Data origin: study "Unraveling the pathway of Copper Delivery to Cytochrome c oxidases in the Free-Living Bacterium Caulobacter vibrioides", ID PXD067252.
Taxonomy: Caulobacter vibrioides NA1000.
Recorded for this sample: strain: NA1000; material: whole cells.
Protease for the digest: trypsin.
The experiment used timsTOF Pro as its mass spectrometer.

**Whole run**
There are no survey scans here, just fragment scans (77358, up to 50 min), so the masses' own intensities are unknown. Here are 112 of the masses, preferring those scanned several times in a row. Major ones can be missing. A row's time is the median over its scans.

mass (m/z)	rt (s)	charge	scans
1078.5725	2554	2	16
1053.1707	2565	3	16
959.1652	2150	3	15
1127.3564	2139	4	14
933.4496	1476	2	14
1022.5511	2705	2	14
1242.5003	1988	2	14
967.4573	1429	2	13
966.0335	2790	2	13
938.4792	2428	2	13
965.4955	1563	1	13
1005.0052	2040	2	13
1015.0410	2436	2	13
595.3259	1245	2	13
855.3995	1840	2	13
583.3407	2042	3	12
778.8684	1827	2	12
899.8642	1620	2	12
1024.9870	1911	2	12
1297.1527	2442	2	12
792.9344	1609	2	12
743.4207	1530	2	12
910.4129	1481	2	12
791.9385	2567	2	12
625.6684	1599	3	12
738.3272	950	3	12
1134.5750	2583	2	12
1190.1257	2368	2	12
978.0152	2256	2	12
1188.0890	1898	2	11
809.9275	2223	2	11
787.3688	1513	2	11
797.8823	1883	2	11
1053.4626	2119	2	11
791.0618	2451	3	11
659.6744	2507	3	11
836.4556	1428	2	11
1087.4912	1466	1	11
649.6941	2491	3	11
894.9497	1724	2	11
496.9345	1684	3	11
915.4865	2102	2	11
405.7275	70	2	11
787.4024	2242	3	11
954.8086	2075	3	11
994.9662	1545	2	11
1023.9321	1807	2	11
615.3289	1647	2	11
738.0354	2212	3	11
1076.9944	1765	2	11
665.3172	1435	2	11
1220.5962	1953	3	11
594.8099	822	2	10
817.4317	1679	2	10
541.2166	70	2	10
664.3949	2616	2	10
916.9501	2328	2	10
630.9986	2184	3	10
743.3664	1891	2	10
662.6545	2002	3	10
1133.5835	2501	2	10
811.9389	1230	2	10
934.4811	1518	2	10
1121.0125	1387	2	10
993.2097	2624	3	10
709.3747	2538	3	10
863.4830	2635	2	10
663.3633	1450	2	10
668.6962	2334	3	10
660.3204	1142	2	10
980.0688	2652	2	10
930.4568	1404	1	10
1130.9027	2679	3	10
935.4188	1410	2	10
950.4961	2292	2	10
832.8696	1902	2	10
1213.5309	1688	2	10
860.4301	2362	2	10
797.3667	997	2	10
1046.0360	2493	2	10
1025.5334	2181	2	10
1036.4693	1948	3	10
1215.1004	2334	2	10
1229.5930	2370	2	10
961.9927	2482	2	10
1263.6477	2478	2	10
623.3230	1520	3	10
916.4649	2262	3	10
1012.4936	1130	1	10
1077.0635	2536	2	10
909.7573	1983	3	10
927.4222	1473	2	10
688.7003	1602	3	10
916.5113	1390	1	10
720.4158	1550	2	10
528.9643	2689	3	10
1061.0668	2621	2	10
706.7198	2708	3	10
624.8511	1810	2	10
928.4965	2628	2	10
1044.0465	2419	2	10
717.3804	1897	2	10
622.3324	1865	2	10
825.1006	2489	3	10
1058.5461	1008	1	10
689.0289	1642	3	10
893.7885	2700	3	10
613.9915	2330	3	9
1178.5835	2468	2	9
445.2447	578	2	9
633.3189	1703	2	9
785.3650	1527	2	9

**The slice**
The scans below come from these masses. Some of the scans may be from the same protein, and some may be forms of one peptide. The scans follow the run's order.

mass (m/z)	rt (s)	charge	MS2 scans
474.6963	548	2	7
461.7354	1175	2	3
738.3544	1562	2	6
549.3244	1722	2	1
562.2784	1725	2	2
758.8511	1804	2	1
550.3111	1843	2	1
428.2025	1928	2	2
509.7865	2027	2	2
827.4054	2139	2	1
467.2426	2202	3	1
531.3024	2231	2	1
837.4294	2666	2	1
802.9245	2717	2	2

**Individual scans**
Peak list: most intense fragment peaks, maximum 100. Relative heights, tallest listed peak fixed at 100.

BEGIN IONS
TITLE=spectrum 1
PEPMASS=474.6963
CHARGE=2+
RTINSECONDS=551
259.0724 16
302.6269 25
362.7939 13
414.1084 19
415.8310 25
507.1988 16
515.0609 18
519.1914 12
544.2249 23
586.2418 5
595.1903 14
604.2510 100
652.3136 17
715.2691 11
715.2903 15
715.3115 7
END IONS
Ion assignments:
507.1988	y4
604.2510	y5
302.6269	y5(2+)
586.2418	y5-H2O
715.2903	y6-NH3
Assignment: TDQPC[Carbamidomethyl]GDR [very likely, 90%]

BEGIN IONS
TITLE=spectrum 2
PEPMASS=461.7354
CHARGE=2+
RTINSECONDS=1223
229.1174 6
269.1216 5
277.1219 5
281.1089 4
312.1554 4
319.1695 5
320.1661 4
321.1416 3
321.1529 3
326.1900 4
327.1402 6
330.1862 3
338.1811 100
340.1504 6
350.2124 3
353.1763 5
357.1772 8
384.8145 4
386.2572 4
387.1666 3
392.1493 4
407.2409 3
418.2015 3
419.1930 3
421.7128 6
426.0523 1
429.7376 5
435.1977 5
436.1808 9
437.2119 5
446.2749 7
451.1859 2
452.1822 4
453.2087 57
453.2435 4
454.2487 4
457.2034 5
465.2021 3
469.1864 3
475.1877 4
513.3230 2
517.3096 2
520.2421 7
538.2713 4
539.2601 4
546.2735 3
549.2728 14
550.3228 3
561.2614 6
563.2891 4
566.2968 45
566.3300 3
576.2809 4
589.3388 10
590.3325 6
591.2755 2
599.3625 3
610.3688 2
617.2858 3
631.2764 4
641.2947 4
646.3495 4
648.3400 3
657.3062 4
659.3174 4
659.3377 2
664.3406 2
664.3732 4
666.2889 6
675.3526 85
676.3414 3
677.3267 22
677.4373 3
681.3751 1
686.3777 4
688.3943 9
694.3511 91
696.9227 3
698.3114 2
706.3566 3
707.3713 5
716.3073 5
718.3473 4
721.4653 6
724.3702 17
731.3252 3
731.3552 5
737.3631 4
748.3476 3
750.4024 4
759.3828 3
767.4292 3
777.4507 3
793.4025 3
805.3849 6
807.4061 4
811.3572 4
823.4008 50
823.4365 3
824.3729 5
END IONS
Ion assignments:
338.1811	y2
453.2087	y3
566.2968	y4
694.3511	y5
823.4008	y6
229.1174	b2
357.1772	b3
748.3476	b6
321.1529	y2-NH3
435.1977	y3-H2O
436.1808	y3-NH3
549.2728	y4-NH3
676.3414	y5-H2O
677.3267	y5-NH3
805.3849	y6-H2O
340.1504	b3-NH3
731.3252	b6-NH3
520.2421	int. QIDY
Assignment: VEQIDYR [near certain, 99%]

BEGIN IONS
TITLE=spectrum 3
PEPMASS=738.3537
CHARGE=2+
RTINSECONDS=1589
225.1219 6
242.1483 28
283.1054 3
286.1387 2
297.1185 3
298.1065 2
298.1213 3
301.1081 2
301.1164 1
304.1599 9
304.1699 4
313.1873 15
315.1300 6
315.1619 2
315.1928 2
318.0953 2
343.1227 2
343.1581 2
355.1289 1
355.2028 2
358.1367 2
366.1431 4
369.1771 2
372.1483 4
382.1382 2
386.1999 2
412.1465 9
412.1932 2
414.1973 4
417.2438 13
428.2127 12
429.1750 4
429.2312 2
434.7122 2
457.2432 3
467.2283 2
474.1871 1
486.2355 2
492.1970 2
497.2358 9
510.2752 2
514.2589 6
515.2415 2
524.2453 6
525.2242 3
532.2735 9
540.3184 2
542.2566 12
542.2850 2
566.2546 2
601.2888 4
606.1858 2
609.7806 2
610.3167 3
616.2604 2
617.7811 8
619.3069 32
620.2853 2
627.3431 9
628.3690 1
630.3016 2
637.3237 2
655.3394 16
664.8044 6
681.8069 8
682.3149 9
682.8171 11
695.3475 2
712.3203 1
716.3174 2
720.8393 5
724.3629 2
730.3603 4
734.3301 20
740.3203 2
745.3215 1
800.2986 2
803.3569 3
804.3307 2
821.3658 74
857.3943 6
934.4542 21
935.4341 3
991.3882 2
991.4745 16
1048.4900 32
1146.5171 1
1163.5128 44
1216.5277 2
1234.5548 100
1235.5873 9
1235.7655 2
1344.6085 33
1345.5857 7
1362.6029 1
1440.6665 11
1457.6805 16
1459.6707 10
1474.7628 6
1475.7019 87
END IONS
Ion assignments: none made
Assignment: unassigned

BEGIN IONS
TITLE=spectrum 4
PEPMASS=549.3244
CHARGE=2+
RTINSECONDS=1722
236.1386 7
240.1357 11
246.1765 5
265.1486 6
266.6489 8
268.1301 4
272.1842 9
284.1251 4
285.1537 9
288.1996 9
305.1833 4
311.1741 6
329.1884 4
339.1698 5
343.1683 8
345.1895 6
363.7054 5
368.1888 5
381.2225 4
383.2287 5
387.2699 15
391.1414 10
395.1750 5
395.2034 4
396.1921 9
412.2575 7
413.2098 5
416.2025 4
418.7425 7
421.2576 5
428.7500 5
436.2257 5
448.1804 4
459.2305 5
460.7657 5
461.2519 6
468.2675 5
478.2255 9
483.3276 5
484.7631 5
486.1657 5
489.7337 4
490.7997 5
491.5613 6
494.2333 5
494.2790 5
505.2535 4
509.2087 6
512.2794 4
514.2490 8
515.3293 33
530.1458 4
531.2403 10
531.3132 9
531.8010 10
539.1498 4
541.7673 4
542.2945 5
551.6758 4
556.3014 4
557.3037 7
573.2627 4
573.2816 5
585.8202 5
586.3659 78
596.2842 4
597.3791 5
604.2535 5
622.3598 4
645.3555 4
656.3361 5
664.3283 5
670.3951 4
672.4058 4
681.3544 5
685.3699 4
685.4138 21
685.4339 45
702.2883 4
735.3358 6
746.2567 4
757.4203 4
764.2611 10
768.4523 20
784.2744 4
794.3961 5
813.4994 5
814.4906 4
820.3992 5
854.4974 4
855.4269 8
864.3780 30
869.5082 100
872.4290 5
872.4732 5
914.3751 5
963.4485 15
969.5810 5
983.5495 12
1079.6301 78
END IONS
Ion assignments:
288.1996	y2
387.2699	y3
515.3293	y4
586.3659	y5
685.4339	y6
813.4994	y7
969.5810	y9
285.1537	b3
413.2098	b4
512.2794	b5
268.1301	b3-NH3
395.2034	b4-H2O
396.1921	b4-NH3
494.2790	b5-H2O
Assignment: QVGQVAQVLR [near certain, 99%]

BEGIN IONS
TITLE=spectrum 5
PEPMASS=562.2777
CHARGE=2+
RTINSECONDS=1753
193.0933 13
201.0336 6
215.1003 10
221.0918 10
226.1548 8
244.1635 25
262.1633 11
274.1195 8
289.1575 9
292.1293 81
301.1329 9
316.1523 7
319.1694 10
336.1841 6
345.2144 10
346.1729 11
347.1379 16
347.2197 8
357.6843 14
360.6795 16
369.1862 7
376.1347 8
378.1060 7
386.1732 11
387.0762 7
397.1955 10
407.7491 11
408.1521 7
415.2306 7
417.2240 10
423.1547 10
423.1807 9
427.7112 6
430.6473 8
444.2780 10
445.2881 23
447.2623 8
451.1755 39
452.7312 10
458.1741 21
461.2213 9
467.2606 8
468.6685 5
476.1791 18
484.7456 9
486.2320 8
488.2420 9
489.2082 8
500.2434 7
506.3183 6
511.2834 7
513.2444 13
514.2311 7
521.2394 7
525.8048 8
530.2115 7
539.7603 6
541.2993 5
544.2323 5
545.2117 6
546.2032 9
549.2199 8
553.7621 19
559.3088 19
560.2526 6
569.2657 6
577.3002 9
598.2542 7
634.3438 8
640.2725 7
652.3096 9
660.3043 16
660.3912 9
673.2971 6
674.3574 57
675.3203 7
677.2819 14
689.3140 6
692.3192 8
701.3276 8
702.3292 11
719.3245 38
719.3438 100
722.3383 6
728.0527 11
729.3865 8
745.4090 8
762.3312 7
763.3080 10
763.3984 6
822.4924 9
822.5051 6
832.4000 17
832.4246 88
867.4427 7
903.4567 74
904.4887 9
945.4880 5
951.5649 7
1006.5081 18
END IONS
Ion assignments:
244.1635	y2
345.2144	y3
444.2780	y4
559.3088	y5
719.3438	y6
832.4246	y7
903.4567	y8
221.0918	b2
292.1293	b3
226.1548	y2-H2O
541.2993	y5-H2O
701.3276	y6-H2O
274.1195	b3-H2O
193.0933	a2
553.7621	prec-NH3(2+)
316.1523	int. DVT
476.1791	int. C[Carbamidomethyl]DVT
Assignment: GYALC[Carbamidomethyl]DVTPK [near certain, 99%]

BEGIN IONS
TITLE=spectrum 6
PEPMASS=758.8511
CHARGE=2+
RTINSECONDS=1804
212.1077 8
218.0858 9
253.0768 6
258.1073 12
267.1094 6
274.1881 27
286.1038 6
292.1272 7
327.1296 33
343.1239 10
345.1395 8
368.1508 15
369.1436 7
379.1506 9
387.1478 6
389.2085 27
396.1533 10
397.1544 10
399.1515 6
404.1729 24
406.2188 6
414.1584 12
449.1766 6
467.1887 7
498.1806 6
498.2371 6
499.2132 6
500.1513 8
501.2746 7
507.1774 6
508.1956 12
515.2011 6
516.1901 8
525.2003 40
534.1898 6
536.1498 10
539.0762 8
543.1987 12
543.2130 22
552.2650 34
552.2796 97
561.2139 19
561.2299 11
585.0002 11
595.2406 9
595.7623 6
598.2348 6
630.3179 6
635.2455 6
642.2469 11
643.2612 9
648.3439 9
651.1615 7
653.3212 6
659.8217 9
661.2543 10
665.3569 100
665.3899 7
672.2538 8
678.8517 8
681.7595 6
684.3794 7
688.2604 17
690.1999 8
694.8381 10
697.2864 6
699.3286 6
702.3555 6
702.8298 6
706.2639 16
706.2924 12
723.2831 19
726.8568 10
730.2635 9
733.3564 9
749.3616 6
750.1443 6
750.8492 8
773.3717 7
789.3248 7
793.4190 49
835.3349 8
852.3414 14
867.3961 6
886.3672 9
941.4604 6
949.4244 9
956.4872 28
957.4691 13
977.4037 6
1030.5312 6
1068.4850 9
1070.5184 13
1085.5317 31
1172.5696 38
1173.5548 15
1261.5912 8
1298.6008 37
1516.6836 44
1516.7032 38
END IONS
Ion assignments:
274.1881	y2
389.2085	y3
552.2796	y4
665.3569	y5
793.4190	y6
956.4872	y7
1085.5317	y8
1172.5696	y9
258.1073	b3
345.1395	b4
561.2139	b6
852.3414	b8
648.3439	y5-NH3
1068.4850	y8-NH3
1298.6008	y11-H2O
327.1296	b4-H2O
414.1584	b5-H2O
543.1987	b6-H2O
706.2639	b7-H2O
1516.6836	prec
292.1272	int. YQ
Assignment: EAGSSEYQIYDVR [near certain, 99%]

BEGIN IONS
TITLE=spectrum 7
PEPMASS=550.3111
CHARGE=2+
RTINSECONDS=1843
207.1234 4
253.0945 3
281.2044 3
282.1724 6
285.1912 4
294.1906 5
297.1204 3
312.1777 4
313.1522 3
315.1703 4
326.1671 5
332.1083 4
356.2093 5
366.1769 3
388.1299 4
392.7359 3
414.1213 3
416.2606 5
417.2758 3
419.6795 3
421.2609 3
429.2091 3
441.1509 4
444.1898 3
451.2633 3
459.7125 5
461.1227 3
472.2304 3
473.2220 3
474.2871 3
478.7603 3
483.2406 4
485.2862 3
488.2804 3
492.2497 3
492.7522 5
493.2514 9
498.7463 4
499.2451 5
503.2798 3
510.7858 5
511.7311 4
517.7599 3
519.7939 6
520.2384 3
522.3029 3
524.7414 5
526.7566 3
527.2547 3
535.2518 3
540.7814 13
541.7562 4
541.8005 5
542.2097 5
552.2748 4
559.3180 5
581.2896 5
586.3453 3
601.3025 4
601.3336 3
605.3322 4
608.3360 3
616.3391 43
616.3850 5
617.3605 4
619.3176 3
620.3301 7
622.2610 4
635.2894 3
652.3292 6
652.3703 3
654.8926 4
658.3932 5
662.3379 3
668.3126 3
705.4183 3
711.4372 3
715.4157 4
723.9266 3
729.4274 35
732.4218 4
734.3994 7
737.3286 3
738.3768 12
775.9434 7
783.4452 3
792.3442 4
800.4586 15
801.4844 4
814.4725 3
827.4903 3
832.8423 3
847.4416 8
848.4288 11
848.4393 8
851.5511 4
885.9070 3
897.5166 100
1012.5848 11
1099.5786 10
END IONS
Ion assignments:
488.2804	y4
559.3180	y5
616.3391	y6
729.4274	y7
800.4586	y8
897.5166	y9
356.2093	y7-H2O(2+)
Assignment: TTPALGAALER [near certain, 99%]

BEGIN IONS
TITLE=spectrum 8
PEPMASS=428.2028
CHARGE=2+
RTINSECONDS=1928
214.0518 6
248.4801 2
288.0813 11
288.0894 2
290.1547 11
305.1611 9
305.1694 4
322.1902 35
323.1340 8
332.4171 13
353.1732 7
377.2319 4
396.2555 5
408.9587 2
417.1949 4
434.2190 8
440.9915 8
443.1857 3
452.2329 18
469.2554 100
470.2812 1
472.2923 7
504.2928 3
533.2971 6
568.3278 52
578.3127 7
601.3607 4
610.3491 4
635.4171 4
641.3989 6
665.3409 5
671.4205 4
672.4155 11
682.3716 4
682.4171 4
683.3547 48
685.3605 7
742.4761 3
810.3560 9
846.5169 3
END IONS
Ion assignments:
322.1902	y2
469.2554	y3
568.3278	y4
683.3547	y5
288.0813	b3
305.1611	y2-NH3
452.2329	y3-NH3
665.3409	y5-H2O
Assignment: GDDVFFR [near certain, 99%]

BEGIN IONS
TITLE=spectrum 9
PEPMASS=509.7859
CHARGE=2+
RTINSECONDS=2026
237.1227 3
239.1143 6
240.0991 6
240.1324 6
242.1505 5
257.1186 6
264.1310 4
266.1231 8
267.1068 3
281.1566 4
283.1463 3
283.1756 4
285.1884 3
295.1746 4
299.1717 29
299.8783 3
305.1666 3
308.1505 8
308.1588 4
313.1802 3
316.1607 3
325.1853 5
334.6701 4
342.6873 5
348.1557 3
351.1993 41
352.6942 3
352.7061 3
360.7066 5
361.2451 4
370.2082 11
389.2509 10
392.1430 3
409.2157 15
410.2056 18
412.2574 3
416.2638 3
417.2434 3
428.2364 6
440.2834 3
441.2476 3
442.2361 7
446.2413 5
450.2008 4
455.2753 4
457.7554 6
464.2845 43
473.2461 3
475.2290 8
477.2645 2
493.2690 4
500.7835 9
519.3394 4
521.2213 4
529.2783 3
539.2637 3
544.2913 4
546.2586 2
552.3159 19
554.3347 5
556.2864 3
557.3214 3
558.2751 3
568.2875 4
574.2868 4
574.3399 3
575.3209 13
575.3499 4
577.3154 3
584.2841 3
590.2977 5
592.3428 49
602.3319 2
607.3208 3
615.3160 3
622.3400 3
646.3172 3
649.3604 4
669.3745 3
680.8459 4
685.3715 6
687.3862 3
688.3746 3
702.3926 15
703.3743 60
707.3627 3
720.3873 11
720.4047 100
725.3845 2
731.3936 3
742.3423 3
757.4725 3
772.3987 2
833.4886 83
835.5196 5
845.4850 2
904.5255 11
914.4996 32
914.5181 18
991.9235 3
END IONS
Ion assignments:
351.1993	y3
464.2845	y4
592.3428	y5
720.4047	y6
360.7066	y6(2+)
833.4886	y7
417.2434	y7(2+)
904.5255	y8
299.1717	b3
725.3845	b7
575.3209	y5-NH3
703.3743	y6-NH3
281.1566	b3-H2O
409.2157	b4-H2O
410.2056	b4-NH3
500.7835	prec-H2O(2+)
242.1505	int. LQ
370.2082	int. LQQ
441.2476	int. ALQQ
446.2413	int. QIGF
Assignment: NALQQIGFK [near certain, 99%]

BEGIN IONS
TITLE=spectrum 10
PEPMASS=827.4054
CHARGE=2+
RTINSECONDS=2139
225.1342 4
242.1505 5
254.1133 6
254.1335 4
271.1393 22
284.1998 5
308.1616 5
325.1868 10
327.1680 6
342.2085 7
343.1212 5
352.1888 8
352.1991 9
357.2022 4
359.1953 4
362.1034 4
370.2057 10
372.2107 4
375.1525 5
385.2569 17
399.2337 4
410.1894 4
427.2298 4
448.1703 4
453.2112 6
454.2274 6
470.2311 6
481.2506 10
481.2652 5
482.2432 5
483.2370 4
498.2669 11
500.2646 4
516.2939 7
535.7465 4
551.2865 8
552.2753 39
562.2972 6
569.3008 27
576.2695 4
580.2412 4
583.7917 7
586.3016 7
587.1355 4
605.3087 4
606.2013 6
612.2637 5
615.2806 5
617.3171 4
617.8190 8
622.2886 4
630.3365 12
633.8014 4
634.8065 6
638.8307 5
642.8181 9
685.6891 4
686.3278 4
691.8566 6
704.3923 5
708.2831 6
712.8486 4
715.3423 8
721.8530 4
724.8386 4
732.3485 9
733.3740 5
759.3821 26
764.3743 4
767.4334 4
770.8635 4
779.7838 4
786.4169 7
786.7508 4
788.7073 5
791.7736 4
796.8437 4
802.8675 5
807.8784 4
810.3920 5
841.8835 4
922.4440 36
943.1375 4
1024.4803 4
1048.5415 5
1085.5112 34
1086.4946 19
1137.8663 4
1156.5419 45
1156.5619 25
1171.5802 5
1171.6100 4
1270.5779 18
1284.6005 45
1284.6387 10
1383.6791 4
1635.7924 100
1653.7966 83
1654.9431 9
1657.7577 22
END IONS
Ion assignments:
385.2569	y3
516.2939	y4
630.3365	y5
759.3821	y6
922.4440	y7
1085.5112	y8
1156.5419	y9
1284.6005	y10
642.8181	y10(2+)
1383.6791	y11
271.1393	b3
370.2057	b4
498.2669	b5
569.3008	b6
1024.4803	b9
453.2112	y7-NH3(2+)
633.8014	y10-H2O(2+)
254.1133	b3-NH3
352.1991	b4-H2O
551.2865	b6-H2O
552.2753	b6-NH3
715.3423	b7-NH3
1653.7966	prec
242.1505	int. AAV
Assignment: QAAVQAYYENMPLR [near certain, 99%]

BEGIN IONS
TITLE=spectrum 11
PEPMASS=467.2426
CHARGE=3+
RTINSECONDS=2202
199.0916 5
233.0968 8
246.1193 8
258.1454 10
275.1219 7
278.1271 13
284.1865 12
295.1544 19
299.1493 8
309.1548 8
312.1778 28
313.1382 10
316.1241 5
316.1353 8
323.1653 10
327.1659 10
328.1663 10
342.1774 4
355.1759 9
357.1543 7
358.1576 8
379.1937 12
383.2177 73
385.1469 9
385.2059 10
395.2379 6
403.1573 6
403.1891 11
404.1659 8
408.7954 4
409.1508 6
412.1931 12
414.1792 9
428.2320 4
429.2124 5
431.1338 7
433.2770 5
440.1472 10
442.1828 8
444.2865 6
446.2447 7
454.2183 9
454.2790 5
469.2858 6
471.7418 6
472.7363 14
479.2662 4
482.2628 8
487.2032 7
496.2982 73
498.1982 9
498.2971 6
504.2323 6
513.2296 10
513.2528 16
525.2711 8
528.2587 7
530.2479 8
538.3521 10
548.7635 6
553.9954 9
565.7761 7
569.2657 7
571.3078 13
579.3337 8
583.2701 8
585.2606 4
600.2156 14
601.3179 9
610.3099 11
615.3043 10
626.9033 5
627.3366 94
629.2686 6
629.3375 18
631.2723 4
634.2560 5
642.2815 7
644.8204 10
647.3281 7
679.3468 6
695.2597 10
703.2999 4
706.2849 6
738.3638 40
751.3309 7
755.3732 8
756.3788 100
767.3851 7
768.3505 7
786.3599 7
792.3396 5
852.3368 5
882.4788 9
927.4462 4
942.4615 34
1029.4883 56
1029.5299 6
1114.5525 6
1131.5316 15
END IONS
Ion assignments:
312.1778	y2
383.2177	y3
496.2982	y4
627.3366	y5
756.3788	y6
942.4615	y7
471.7418	y7(2+)
1029.4883	y8
565.7761	y9(2+)
615.3043	y10(2+)
295.1544	y2-NH3
479.2662	y4-NH3
610.3099	y5-NH3
738.3638	y6-H2O
755.3732	b7-H2O
258.1454	int. GVT
Assignment: LGVTSWEMIAHR [near certain, 99%]

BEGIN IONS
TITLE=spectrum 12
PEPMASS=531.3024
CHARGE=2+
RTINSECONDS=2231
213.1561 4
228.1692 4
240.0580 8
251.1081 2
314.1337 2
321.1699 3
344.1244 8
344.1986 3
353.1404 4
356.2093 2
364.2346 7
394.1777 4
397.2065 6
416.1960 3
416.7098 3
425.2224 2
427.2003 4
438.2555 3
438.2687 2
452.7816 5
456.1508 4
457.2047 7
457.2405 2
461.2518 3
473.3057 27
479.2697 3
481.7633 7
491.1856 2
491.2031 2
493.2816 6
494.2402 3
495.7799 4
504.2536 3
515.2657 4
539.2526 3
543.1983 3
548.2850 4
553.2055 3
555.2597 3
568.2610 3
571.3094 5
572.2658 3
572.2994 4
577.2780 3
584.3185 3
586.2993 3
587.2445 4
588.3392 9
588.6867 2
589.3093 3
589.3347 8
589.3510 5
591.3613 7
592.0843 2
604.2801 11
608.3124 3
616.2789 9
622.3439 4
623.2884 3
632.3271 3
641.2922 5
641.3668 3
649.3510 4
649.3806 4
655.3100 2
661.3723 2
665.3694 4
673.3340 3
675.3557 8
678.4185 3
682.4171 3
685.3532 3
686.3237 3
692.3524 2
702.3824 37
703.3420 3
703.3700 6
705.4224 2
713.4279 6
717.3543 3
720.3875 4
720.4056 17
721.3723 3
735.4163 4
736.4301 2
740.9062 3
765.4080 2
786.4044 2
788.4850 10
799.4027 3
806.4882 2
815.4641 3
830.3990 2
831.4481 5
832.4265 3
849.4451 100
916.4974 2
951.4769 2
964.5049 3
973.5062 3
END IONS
Ion assignments: none made
Assignment: unassigned

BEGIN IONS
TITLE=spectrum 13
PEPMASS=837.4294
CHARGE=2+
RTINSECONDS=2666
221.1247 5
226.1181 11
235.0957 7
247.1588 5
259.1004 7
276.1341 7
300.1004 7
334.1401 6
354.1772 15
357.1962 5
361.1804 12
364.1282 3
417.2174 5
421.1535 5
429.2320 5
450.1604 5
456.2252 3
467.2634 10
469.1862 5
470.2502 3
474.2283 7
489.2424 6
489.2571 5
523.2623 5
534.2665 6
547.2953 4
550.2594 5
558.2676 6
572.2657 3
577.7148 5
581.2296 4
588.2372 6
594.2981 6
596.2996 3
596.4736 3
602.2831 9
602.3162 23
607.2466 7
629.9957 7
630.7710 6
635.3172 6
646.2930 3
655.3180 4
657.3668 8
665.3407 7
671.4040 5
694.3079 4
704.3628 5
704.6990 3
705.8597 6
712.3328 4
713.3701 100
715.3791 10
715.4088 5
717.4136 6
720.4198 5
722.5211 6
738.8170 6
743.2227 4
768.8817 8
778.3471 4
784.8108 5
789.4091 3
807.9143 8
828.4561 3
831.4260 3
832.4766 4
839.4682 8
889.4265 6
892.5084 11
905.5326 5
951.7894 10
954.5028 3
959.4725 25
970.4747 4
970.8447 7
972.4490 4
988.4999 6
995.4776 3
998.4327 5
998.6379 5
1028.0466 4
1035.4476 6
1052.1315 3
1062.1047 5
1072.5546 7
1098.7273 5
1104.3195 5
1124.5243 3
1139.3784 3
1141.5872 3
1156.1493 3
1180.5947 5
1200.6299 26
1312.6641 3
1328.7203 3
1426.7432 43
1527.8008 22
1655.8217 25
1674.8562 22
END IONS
Ion assignments:
361.1804	y3
489.2424	y4
602.3162	y5
715.4088	y6
959.4725	y8
1072.5546	y9
1200.6299	y10
713.3701	y12(2+)
474.2283	b4
602.2831	b5
715.3791	b6
704.3628	y12-H2O(2+)
456.2252	b4-H2O
221.1247	a2
354.1772	int. PQQ
596.2996	int. PQQIE
Assignment: FTPQQIEDILQDAR [near certain, 99%]

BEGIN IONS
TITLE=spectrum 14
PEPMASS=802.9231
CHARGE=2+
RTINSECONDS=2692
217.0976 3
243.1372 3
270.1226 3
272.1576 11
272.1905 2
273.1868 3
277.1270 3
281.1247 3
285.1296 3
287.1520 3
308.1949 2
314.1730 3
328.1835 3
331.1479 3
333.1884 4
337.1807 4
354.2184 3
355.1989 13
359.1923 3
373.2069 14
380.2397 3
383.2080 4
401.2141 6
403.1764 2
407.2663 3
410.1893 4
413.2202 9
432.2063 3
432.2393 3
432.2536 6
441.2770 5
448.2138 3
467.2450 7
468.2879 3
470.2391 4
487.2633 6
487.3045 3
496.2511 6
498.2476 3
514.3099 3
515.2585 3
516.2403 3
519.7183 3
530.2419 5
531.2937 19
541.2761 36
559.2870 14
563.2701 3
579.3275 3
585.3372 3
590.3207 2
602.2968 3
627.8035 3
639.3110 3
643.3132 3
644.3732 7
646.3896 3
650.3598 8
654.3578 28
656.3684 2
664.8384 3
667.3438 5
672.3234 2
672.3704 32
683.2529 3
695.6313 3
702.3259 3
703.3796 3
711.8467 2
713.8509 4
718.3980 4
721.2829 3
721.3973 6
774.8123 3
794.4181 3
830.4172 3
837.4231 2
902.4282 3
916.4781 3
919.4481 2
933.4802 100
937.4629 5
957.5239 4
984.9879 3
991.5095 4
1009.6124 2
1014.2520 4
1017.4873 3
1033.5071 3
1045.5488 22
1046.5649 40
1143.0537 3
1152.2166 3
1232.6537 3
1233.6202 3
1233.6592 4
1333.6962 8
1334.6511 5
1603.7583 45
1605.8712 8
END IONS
Ion assignments:
333.1884	y3
432.2536	y4
579.3275	y5
650.3598	y6
721.3973	y7
933.4802	y9
467.2450	y9(2+)
1046.5649	y10
1232.6537	y11
1333.6962	y12
667.3438	y12(2+)
272.1576	b3
373.2069	b4
559.2870	b5
672.3704	b6
703.3796	y7-H2O
355.1989	b4-H2O
541.2761	b5-H2O
654.3578	b6-H2O
937.4629	b9-H2O
531.2937	a5
644.3732	a6
794.4181	prec-NH3(2+)
1233.6592	y11+i
Assignment: SALTWLPDAAFVGTR [near certain, 99%]

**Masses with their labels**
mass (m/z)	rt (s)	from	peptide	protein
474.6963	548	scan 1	TDQPC[Carbamidomethyl]GDR	Alkaline phosphatase (A0A0H3C7W8)
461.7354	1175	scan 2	VEQIDYR	TonB-dependent receptor (A0A0H3C625)
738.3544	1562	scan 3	not assigned	-
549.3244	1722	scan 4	QVGQVAQVLR	RarD family membrane permease (A0A0H3C451)
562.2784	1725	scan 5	GYALC[Carbamidomethyl]DVTPK	Alkaline phosphatase (A0A0H3C7W8)
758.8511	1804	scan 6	EAGSSEYQIYDVR	Uncharacterized protein (A0A0H3CB71)
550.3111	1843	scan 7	TTPALGAALER	Alkaline phosphatase (A0A0H3C7W8)
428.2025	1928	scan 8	GDDVFFR	TonB-dependent receptor (A0A0H3C625)
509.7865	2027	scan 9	NALQQIGFK	Chemotaxis receiver domain protein cheYII (A0A0H3C4P3)
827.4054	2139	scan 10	QAAVQAYYENMPLR	Alkaline phosphatase (A0A0H3C7W8)
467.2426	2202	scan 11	LGVTSWEMIAHR	RarD family membrane permease (A0A0H3C451)
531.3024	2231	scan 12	not assigned	-
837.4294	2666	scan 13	FTPQQIEDILQDAR	Uncharacterized protein (A0A0H3CB71)
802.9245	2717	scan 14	SALTWLPDAAFVGTR	TonB-dependent receptor (A0A0H3C625)

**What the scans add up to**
- Scans 1, 5, 7 and 10: 4 peptides of Alkaline phosphatase (CCNA_01636, A0A0H3C7W8). These scans cover residues 144-154, 278-291, 325-332 and 482-491 of its 528 residues.
- Scans 2, 8 and 14: 3 peptides of TonB-dependent receptor (CCNA_00138, A0A0H3C625). These scans cover residues 444-450 and 584-605 of its 730 residues.
- Scans 4 and 11: 2 peptides of RarD family membrane permease (CCNA_00254, A0A0H3C451). These scans cover residues 36-47 and 64-73 of its 300 residues.
- Scans 6 and 13: 2 peptides of Uncharacterized protein (CCNA_03014, A0A0H3CB71). These scans cover residues 113-126 and 251-263 of its 297 residues.